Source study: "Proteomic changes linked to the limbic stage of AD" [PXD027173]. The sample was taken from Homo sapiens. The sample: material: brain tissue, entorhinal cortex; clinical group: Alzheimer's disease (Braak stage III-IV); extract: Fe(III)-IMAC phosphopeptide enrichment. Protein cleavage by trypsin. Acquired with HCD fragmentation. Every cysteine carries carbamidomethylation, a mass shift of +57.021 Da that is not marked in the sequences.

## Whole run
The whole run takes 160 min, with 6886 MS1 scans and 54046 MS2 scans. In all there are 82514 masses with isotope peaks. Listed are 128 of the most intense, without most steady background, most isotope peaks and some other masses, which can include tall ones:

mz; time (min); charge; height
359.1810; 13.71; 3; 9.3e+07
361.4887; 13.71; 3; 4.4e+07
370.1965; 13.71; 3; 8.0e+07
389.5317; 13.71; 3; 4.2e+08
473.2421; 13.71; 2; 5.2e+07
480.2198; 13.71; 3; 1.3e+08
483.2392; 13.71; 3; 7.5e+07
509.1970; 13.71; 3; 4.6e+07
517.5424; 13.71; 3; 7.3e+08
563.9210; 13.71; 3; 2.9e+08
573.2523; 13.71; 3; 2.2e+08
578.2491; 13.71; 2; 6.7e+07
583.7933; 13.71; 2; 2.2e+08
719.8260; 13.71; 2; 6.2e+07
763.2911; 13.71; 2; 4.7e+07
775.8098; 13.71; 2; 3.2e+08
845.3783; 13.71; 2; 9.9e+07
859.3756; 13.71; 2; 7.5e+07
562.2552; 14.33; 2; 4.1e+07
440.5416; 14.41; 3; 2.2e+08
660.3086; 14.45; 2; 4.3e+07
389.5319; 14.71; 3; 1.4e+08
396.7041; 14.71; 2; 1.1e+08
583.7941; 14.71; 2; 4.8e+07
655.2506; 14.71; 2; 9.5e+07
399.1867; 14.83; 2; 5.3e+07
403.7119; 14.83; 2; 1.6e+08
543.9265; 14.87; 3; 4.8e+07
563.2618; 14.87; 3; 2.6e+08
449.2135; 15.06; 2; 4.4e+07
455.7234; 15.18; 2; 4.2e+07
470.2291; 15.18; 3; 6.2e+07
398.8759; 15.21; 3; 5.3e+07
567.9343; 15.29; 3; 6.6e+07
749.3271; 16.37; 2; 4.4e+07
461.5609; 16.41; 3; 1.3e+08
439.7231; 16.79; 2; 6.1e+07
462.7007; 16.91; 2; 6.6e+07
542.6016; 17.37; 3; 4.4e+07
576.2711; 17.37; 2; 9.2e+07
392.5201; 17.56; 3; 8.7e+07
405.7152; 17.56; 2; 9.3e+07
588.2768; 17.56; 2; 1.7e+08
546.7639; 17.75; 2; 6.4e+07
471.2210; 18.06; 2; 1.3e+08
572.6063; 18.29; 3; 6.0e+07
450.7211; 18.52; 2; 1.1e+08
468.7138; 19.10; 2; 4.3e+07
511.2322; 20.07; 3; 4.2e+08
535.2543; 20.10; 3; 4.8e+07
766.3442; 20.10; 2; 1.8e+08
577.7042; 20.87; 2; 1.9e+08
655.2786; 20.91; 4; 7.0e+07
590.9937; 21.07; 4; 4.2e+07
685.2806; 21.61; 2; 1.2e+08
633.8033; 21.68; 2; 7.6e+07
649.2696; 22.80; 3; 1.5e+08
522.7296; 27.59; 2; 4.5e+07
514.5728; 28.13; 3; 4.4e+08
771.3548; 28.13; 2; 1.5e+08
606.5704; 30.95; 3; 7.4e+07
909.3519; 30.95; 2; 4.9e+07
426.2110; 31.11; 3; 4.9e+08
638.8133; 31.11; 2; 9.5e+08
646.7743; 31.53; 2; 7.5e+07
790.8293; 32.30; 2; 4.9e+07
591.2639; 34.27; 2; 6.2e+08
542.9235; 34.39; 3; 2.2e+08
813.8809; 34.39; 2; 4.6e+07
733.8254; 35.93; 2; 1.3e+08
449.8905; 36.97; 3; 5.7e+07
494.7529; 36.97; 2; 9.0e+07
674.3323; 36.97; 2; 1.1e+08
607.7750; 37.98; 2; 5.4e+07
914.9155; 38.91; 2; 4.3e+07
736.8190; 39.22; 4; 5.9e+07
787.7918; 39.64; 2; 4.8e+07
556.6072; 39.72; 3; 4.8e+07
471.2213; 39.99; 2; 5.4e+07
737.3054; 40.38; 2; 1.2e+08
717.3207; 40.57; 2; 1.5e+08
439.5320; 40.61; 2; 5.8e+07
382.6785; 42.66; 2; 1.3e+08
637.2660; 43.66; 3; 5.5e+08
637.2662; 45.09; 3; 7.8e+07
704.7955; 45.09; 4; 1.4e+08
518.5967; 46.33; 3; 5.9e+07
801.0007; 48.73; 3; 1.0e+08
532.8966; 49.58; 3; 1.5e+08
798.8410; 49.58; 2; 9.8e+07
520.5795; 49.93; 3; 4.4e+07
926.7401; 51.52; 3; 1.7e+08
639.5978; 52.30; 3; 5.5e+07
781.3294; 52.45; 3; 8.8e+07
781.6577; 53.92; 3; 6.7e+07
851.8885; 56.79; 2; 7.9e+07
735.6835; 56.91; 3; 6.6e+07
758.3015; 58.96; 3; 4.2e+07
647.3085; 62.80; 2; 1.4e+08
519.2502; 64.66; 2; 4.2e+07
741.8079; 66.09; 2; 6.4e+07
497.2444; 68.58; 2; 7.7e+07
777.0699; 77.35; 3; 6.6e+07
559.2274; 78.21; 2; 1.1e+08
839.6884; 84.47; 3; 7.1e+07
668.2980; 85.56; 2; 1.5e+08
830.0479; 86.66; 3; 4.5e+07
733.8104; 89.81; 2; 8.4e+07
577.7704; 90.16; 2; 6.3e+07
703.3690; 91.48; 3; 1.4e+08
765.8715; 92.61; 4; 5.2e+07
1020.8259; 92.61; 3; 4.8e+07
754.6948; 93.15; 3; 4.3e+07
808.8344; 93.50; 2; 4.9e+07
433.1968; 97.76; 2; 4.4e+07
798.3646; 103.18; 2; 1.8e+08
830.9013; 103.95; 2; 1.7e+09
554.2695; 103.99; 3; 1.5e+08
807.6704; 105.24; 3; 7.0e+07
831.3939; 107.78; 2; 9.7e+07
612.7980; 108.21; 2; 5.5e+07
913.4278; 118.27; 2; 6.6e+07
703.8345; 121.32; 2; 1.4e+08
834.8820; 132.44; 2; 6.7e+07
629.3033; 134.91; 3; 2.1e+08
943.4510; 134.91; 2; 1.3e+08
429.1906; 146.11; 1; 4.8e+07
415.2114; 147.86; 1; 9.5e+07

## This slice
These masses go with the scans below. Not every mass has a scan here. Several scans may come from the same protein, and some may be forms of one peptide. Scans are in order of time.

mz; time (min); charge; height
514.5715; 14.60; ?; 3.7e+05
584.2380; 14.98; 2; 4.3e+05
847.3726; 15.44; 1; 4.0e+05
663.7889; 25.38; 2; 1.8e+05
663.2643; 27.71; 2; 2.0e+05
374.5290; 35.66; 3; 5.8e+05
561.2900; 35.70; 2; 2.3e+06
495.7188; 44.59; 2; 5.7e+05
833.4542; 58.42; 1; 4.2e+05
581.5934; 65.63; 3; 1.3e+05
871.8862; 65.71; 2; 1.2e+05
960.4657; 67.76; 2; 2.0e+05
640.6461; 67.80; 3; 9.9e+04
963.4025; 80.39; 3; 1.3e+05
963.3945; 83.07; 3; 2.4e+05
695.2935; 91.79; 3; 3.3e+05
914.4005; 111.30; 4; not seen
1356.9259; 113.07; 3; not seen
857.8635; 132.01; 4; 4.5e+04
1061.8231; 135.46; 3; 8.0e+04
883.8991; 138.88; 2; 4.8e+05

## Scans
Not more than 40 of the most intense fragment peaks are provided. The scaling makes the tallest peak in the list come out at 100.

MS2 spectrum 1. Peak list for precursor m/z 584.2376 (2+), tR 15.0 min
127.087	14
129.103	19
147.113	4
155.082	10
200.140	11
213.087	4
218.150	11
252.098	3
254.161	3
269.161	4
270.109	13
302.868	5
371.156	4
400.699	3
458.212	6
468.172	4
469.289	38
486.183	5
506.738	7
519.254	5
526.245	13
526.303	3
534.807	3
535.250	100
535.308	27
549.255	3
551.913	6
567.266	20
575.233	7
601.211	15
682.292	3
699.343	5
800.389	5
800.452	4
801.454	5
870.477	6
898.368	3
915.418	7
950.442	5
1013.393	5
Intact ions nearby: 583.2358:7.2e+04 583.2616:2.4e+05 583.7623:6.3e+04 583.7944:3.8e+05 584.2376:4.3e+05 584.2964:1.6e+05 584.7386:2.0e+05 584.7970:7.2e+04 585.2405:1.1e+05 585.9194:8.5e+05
Possible peptides:
- GPDTDDPRS[+79.9663]K (secure)
From: Protein kinase C alpha type (PRKCA, P17252)
Assigned peaks: y1+ (147.113) | y4+ (567.266) | y5+ (682.292) | y7+ (898.368) | y8+ (1013.393) | b2+ (155.082) | b3+ (270.109) | b4+ (371.156) | b5+ (486.183) | b6+ (601.211) | y1-H2O+ (129.103) | y4-H3PO4+ (469.289) | y4-H2O+ (549.255) | y6-H3PO4+ (699.343) | y7-H3PO4+ (800.389) | y7-H3PO4++ (400.699) | y8-H3PO4+ (915.418) | y8-H3PO4++ (458.212) | y9-H3PO4++ (506.738) | b3-H2O+ (252.098) | b5-H2O+ (468.172) | a2+ (127.087) | p-H3PO4++ (535.250) | p-H2O++ (575.233) | internal PD (213.087) | internal PR (254.161)

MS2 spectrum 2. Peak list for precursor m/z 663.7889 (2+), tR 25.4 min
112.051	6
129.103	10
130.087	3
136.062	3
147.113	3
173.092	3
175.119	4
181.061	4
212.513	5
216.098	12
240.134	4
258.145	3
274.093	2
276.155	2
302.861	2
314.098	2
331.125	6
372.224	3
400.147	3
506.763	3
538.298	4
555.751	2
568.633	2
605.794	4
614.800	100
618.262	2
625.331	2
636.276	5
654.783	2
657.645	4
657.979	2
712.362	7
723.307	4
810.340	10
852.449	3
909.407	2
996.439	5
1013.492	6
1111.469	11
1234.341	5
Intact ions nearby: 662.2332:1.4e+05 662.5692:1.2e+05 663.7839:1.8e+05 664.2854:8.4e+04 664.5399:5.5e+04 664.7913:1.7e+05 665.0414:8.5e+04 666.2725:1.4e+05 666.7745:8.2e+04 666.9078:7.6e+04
Possible peptides:
- SQDSVSSPS[+79.9663]PQK (probable)
From: Ubiquitin carboxyl-terminal hydrolase 31 (USP31, Q70CQ4)
Assigned peaks: y1+ (147.113) | y3+ (372.224) | y5+ (636.276) | y6+ (723.307) | y7+ (810.340) | y8+ (909.407) | y9+ (996.439) | y10+ (1111.469) | b2+ (216.098) | b3+ (331.125) | y1-H2O+ (129.103) | y1-NH3+ (130.087) | y2-NH3+ (258.145) | y5-H3PO4+ (538.298) | y5-H2O+ (618.262) | y6-H3PO4+ (625.331) | y7-H3PO4+ (712.362) | y10-H3PO4+ (1013.492) | b3-NH3+ (314.098) | b4-H2O+ (400.147) | p-H3PO4++ (614.800) | p-H2O++ (654.783)

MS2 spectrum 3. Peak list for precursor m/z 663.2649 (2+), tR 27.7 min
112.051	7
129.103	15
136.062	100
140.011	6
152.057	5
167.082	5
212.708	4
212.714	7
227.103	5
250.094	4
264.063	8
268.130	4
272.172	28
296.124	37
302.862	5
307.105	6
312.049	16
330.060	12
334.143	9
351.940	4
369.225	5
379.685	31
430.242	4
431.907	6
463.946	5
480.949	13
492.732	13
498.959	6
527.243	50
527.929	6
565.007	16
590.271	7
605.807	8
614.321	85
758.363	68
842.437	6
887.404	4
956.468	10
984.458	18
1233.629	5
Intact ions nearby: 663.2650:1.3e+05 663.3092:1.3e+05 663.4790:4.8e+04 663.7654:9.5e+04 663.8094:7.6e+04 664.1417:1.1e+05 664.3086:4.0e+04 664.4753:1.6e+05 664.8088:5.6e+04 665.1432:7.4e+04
Possible peptides:
- SSS[+79.9663]PEPACGTPR (probable)
- S[+79.9663]SSPEPACGTPR (outside chance)
From: UPF0500 protein C1orf216 (C1orf216, Q8TAB5)
Assigned peaks (top candidate): y2+ (272.172) | y4+ (430.242) | y5+ (590.271) | y7+ (758.363) | y7++ (379.685) | y8+ (887.404) | y9+ (984.458) | y9++ (492.732) | y10-H3PO4++ (527.243)

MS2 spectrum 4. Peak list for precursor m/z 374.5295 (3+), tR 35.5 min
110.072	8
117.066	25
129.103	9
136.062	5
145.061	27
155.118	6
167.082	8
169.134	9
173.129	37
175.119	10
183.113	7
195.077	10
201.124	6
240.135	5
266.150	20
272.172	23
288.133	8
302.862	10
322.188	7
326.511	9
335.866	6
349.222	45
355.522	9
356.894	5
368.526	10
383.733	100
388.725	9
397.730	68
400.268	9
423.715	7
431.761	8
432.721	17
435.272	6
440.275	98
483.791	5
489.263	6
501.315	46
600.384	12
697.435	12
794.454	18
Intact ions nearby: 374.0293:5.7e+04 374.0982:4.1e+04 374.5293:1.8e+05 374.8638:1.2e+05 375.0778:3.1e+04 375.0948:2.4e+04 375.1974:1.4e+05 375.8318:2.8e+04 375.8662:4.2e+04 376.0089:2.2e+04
Possible peptides:
- GSLS[+79.9663]PVTKPR (secure)
From: Glutamate receptor-interacting protein 1 (GRIP1, Q9Y3R0)
Assigned peaks: y1+ (175.119) | y2+ (272.172) | y3+ (400.268) | y4+ (501.315) | y5+ (600.384) | y6+ (697.435) | y6++ (349.222) | y7++ (432.721) | y8++ (489.263) | y8+++ (326.511) | y9+++ (355.522) | b2+ (145.061) | y7-H3PO4++ (383.733) | y7-H2O++ (423.715) | y8-H3PO4++ (440.275) | y9-H3PO4++ (483.791) | b3-H2O+ (240.135) | a2+ (117.066) | p-H2O+++ (368.526) | internal SL-CO (173.129) | internal SL-H2O (183.113) | internal SL (201.124)

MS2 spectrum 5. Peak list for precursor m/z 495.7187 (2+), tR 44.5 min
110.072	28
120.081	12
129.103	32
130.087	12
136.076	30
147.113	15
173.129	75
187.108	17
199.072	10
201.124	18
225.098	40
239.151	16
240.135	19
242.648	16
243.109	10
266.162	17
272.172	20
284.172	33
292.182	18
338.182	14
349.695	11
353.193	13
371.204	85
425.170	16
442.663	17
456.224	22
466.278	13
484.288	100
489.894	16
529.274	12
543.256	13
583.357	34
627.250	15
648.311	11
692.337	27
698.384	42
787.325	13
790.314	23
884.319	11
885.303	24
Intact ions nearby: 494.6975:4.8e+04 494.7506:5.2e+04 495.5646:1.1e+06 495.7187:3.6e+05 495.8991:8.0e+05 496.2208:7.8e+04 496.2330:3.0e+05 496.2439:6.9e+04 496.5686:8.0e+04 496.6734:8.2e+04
Possible peptides:
- SLYSTS[+79.9663]PR (uncertain)
- SLYS[+79.9663]TSPR (outside chance)
- SLYST[+79.9663]SPR (outside chance)
From: Glutamate receptor-interacting protein 1 (GRIP1, Q9Y3R0)
Assigned peaks (top candidate): y2+ (272.172) | y5+ (627.250) | y6+ (790.314) | b2+ (201.124) | y5-H3PO4+ (529.274) | y6-H3PO4+ (692.337) | a2+ (173.129) | imm Y (136.076)

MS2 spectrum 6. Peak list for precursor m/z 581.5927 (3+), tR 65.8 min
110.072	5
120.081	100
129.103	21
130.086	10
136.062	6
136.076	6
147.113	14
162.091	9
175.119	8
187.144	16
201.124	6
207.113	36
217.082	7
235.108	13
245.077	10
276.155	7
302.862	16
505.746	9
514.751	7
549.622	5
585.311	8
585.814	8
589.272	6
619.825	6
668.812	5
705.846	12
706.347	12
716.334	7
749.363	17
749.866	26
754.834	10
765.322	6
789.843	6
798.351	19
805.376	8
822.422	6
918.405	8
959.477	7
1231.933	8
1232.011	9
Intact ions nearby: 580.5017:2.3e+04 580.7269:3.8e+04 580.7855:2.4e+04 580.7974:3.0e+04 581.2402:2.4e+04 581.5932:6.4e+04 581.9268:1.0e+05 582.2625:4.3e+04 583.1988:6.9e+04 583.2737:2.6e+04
Possible peptides:
- FSGDS[+79.9663]PIHSSASTLEK (secure)
From: Ubiquitin carboxyl-terminal hydrolase 31 (USP31, Q70CQ4)
Assigned peaks: y1+ (147.113) | y2+ (276.155) | y8+ (822.422) | y9+ (959.477) | y11++ (585.311) | y12++ (668.812) | y14++ (754.834) | y15++ (798.351) | b2+ (235.108) | y1-H2O+ (129.103) | y1-NH3+ (130.086) | y12-H3PO4++ (619.825) | y14-H3PO4++ (705.846) | y15-H3PO4++ (749.363) | y15-NH3++ (789.843) | a2+ (207.113) | imm H (110.072) | imm F (120.081) | y11++ isotope (585.814) | y14-H3PO4++ isotope (706.347) | y15-H3PO4++ isotope (749.866)

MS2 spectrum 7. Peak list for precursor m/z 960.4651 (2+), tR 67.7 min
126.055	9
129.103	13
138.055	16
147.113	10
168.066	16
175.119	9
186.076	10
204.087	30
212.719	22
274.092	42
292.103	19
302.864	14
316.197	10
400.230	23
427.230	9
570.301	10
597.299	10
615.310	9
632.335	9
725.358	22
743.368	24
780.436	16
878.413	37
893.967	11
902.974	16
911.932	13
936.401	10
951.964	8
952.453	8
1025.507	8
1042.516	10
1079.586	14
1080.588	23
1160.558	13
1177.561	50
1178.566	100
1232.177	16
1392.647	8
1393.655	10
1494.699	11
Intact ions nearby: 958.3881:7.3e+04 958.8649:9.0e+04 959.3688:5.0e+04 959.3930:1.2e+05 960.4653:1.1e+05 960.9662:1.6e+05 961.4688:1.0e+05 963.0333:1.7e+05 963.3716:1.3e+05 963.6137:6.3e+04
Possible peptides:
- LAGGQTSQPTTPLTS[+79.9663]PQR (favoured)
- LAGGQTSQPTTPLT[+79.9663]SPQR (outside chance)
From: Ubiquitin conjugation factor E4 B (UBE4B, O95155)
Assigned peaks (top candidate): y1+ (175.119) | y3+ (400.230) | y7+ (878.413) | y10+ (1177.561) | y12+ (1392.647) | b5+ (427.230) | b7+ (615.310) | b8+ (743.368) | b11+ (1042.516) | y5-H3PO4+ (570.301) | y7-H3PO4+ (780.436) | y10-H3PO4+ (1079.586) | b7-H2O+ (597.299) | b8-H2O+ (725.358) | y12+ isotope (1393.655)

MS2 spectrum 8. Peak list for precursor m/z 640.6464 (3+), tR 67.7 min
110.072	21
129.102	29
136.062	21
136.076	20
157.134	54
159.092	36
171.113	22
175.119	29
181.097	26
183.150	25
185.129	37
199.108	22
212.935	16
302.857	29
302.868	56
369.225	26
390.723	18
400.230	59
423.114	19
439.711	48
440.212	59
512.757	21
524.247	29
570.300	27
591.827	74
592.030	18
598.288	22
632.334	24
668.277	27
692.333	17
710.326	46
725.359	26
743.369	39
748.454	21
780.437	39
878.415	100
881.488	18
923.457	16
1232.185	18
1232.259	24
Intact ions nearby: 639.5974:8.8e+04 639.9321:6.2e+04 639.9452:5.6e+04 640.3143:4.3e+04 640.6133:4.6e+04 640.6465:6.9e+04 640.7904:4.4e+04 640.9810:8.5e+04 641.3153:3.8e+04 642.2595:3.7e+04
Possible peptides:
- LAGGQTSQPTTPLTS[+79.9663]PQR (favoured)
- LAGGQTSQPTTPLT[+79.9663]SPQR (outside chance)
From: Ubiquitin conjugation factor E4 B (UBE4B, O95155)
Assigned peaks (top candidate): y1+ (175.119) | y3+ (400.230) | y5+ (668.277) | y7+ (878.415) | y7++ (439.711) | b2+ (185.129) | b8+ (743.369) | y5-H3PO4+ (570.300) | y7-H3PO4+ (780.437) | y7-H3PO4++ (390.723) | y8-H3PO4+ (881.488) | b7-NH3+ (598.288) | b8-H2O+ (725.359) | b10-H2O+ (923.457) | a2+ (157.134) | internal PT-CO (171.113) | internal PT-H2O (181.097) | internal PT (199.108)

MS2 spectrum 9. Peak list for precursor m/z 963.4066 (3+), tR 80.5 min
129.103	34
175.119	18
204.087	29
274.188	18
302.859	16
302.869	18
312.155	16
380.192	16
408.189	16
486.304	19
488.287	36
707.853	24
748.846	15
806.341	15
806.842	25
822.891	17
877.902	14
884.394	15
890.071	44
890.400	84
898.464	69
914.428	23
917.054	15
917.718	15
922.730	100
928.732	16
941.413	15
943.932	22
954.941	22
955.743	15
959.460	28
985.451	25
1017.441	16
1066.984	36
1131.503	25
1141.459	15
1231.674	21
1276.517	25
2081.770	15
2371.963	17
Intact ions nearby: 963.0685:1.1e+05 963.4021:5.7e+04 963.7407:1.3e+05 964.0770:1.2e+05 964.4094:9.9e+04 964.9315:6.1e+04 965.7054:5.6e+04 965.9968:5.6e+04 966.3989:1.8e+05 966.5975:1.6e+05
Possible peptides:
- HPGDEAANGPASGDPVDSSS[+79.9663]PEDACIVR at M+1 (outside chance)
- HPGDEAANGPASGDPVDSS[+79.9663]SPEDACIVR at M+1 (outside chance)
- HPGDEAANGPASGDPVDS[+79.9663]SSPEDACIVR at M+1 (outside chance)
From: Sphingomyelin phosphodiesterase 3 (SMPD3, Q9NY59), if the peptide is right
Assigned peaks (top candidate): y1+ (175.119) | y2+ (274.188) | y8+ (959.460) | y14++ (806.341) | b4++ (204.087) | b11+ (1017.441) | b14+ (1276.517) | y14++ isotope (806.842)

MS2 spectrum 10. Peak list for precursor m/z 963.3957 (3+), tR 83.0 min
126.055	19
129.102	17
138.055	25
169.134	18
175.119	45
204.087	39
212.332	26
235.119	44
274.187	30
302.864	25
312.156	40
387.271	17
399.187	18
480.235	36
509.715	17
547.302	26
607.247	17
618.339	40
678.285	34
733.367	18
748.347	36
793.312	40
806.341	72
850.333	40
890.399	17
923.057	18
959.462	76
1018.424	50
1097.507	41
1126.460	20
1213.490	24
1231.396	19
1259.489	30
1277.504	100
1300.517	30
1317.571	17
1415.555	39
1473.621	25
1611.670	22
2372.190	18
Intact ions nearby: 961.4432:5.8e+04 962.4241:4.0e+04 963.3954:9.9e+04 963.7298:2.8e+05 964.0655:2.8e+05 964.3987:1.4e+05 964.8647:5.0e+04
Possible peptides:
- HPGDEAAN[+0.9840]GPASGDPVDSSS[+79.9663]PEDACIVR (probable)
From: Sphingomyelin phosphodiesterase 3 (SMPD3, Q9NY59)
Assigned peaks: y1+ (175.119) | y2+ (274.187) | y3+ (387.271) | y4+ (547.302) | y5+ (618.339) | y6+ (733.367) | y8+ (959.462) | y8++ (480.235) | y9+ (1126.460) | y10+ (1213.490) | y11+ (1300.517) | y12+ (1415.555) | y14+ (1611.670) | y14++ (806.341) | b2+ (235.119) | b4++ (204.087) | b6+ (607.247) | b7+ (678.285) | b8+ (793.312) | b9+ (850.333) | b11+ (1018.424) | b11++ (509.715) | b14+ (1277.504) | b16+ (1473.621) | y12-H3PO4+ (1317.571) | b14-H2O+ (1259.489) | internal DPV (312.156) | internal PVDS (399.187)

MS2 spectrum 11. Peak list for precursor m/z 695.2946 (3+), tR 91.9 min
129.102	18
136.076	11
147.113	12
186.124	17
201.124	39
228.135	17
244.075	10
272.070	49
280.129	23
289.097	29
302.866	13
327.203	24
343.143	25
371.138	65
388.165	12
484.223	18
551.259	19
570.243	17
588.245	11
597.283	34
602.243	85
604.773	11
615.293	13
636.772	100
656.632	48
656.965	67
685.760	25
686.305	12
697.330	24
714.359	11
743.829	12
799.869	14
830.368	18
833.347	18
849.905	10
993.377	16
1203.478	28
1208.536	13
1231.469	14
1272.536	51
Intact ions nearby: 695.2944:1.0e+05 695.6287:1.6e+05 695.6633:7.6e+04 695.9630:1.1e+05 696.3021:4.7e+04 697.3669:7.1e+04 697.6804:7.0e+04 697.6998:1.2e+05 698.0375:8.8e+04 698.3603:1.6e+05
Possible peptides:
- QCVINVPS[+79.9663]LCGM[+15.9949]DHTEK (secure)
From: Protein kinase C alpha type (PRKCA, P17252)
Assigned peaks: y1+ (147.113) | y7+ (833.347) | y8+ (993.377) | y11++ (685.760) | b2+ (289.097) | b3+ (388.165) | b5+ (615.293) | b6+ (714.359) | y1-H2O+ (129.102) | y10-H3PO4++ (588.245) | y11-H3PO4+ (1272.536) | y11-H3PO4++ (636.772) | y12-H3PO4++ (686.305) | y14-H3PO4++ (799.869) | b2-NH3+ (272.070) | b3-NH3+ (371.138) | b4-NH3+ (484.223) | b5-H2O+ (597.283) | b6-NH3+ (697.330) | internal IN (228.135) | internal VIN (327.203)

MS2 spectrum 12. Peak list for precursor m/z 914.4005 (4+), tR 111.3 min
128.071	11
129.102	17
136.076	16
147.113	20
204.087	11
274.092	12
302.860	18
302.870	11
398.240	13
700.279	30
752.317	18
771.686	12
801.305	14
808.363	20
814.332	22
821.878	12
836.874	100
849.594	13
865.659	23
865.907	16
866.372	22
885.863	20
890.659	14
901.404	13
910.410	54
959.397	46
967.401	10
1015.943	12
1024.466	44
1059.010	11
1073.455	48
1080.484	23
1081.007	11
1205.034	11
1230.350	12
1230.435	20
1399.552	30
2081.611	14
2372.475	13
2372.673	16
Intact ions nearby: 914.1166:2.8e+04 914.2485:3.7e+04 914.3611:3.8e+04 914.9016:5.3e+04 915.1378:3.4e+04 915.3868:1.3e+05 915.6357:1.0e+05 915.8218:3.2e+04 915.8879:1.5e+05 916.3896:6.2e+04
Possible peptides: no peptide assigned

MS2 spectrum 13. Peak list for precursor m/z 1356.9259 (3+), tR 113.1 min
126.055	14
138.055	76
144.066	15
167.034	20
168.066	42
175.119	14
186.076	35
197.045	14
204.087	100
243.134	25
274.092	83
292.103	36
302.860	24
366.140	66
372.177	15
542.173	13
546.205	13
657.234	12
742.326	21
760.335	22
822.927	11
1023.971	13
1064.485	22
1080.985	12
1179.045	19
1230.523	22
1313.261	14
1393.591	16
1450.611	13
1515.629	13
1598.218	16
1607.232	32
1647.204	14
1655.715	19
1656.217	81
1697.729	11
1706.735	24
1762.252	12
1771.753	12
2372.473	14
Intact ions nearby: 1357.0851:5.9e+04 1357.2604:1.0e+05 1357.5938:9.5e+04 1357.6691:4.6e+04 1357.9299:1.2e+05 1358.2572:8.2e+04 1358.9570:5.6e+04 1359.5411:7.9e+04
Possible peptides:
- IEESAETPALEDSSSSPVDSQQHS[+79.9663]WQVSTDIENTER (outside chance)
- IEESAETPALEDSSSS[+79.9663]PVDSQQHSWQVSTDIENTER (outside chance)
- IEESAETPALEDSSSSPVDS[+79.9663]QQHSWQVSTDIENTER (outside chance)
From: Regulator of G-protein signaling 7-binding protein (RGS7BP, Q6MZT1), if the peptide is right
Assigned peaks (top candidate): y1+ (175.119) | y9+ (1064.485) | b2+ (243.134) | b3+ (372.177) | b7+ (760.335) | b7-H2O+ (742.326)

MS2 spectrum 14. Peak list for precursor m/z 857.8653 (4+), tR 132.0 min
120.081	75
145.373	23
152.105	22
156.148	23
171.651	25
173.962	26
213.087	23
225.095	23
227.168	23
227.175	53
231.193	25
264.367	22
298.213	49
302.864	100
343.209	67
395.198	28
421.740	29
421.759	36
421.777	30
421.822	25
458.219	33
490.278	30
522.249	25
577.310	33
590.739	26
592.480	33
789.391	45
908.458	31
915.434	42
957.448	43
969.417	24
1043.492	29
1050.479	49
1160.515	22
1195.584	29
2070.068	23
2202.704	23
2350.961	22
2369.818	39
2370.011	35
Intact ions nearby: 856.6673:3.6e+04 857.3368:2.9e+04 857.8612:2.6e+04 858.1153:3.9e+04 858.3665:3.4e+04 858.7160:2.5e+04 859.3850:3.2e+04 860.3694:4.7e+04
Possible peptides:
- ILAPGEEENLEFEEDEEEGGAGAGS[+79.9663]PDSFPAR (probable)
From: Axin interactor, dorsalization-associated protein (AIDA, Q96BJ3)
Assigned peaks: y3+ (343.209) | y4+ (490.278) | y5+ (577.310) | y7+ (789.391) | y7++ (395.198) | b2+ (227.175) | b3+ (298.213) | b11+ (1195.584) | y9-H3PO4+ (915.434) | y9-H3PO4++ (458.219) | y11-H3PO4+ (1043.492) | y11-H3PO4++ (522.249) | imm F (120.081)

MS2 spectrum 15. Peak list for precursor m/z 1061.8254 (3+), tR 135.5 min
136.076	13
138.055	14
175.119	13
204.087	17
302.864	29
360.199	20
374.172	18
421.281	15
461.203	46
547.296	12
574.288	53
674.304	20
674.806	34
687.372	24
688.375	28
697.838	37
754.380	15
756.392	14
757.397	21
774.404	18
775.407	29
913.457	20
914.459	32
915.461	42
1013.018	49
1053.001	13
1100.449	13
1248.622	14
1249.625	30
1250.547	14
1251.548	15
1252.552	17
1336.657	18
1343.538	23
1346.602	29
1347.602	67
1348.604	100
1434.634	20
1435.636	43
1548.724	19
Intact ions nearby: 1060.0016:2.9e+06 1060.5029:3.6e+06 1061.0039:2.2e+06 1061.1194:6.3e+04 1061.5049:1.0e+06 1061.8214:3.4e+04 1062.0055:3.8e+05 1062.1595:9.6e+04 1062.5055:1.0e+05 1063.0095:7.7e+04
Possible peptides:
- LPPLSGPFDNNNQIAYVDQSDSVDSS[+79.9663]PVK (uncertain)
- LPPLSGPFDNNNQIAYVDQSDSVDS[+79.9663]SPVK (outside chance)
From: Ubiquitin carboxyl-terminal hydrolase 31 (USP31, Q70CQ4), if the peptide is right
Assigned peaks (top candidate): y10+ (1100.449) | y12+ (1343.538) | b4+ (421.281) | y22-H2O++ (1252.552) | b12-H2O+ (1248.622) | imm Y (136.076)

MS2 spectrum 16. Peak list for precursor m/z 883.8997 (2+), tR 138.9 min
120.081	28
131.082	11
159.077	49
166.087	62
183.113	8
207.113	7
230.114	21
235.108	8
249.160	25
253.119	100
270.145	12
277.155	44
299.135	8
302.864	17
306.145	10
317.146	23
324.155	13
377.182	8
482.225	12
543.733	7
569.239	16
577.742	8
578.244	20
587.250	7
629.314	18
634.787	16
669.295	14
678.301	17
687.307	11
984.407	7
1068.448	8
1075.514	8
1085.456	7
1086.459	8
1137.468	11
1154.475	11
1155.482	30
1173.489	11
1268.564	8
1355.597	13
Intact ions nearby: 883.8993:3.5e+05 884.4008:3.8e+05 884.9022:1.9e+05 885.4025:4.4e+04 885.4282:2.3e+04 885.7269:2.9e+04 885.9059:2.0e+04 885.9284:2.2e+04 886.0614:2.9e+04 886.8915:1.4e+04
Possible peptides:
- IYIDS[+79.9663]PTNTSISAASF (favoured)
- IYIDSPT[+79.9663]NTSISAASF (outside chance)
From: Sphingomyelin phosphodiesterase 3 (SMPD3, Q9NY59)
Assigned peaks (top candidate): y1+ (166.087) | y2+ (253.119) | y3+ (324.155) | y5+ (482.225) | b2+ (277.155) | b8+ (984.407) | b9+ (1085.456) | y2-H2O+ (235.108) | y3-H2O+ (306.145) | y4-H2O+ (377.182) | b10-H2O+ (1154.475) | a2+ (249.160) | internal SA-CO (131.082) | internal SA (159.077) | internal SAA (230.114) | internal TNT-H2O (299.135) | internal TNT (317.146) | imm F (120.081) | b9+ isotope (1086.459)

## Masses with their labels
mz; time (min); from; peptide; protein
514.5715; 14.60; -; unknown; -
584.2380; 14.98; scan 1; GPDTDDPRS[+79.9663]K; PRKCA
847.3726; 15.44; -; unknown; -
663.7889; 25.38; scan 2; SQDSVSSPS[+79.9663]PQK; USP31
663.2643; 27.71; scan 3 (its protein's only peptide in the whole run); SSS[+79.9663]PEPACGTPR (site uncertain); C1orf216 (rests on one peptide)
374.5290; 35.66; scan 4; GSLS[+79.9663]PVTKPR; GRIP1
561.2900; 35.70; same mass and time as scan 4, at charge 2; GSLS[+79.9663]PVTKPR; GRIP1
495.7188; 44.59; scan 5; SLYSTS[+79.9663]PR (site uncertain); GRIP1
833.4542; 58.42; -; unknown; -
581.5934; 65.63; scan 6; FSGDS[+79.9663]PIHSSASTLEK; USP31
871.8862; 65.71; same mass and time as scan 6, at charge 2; FSGDS[+79.9663]PIHSSASTLEK; USP31
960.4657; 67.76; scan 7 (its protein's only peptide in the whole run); LAGGQTSQPTTPLTS[+79.9663]PQR (site uncertain); UBE4B (rests on one peptide)
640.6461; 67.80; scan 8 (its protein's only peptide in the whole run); LAGGQTSQPTTPLTS[+79.9663]PQR (site uncertain); UBE4B (rests on one peptide)
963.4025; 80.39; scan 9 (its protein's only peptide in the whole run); HPGDEAANGPASGDPVDSSS[+79.9663]PEDACIVR at M+1 (only a guess); SMPD3, if the peptide is right (rests on one peptide)
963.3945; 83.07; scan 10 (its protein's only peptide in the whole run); HPGDEAAN[+0.9840]GPASGDPVDSSS[+79.9663]PEDACIVR; SMPD3 (rests on one peptide)
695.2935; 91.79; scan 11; QCVINVPS[+79.9663]LCGM[+15.9949]DHTEK; PRKCA
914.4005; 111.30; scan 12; unknown; -
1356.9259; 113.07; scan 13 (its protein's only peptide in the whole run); IEESAETPALEDSSSSPVDSQQHS[+79.9663]WQVSTDIENTER (only a guess); RGS7BP, if the peptide is right (rests on one peptide)
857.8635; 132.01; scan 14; ILAPGEEENLEFEEDEEEGGAGAGS[+79.9663]PDSFPAR; AIDA
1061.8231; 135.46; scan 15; LPPLSGPFDNNNQIAYVDQSDSVDSS[+79.9663]PVK (only a guess); USP31, if the peptide is right
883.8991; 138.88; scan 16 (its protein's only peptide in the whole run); IYIDS[+79.9663]PTNTSISAASF (site uncertain); SMPD3 (rests on one peptide)

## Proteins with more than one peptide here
- Scans 1 and 11: 2 peptides of Protein kinase C alpha type (PRKCA, P17252). These scans cover residues 92-101 and 142-158 of its 672 residues.
- Scans 2 and 6: 2 peptides of Ubiquitin carboxyl-terminal hydrolase 31 (USP31, Q70CQ4). These scans cover residues 883-898 and 1103-1114 of its 1352 residues. Scan 15 may belong here too.
- Scans 4 and 5: 2 peptides of Glutamate receptor-interacting protein 1 (GRIP1, Q9Y3R0). These scans cover residues 428-435 and 844-853 of its 1128 residues.
- Scans 10 and 16: 2 peptides of Sphingomyelin phosphodiesterase 3 (SMPD3, Q9NY59). These scans cover residues 169-184 and 219-246 of its 655 residues. Scan 9 may belong here too.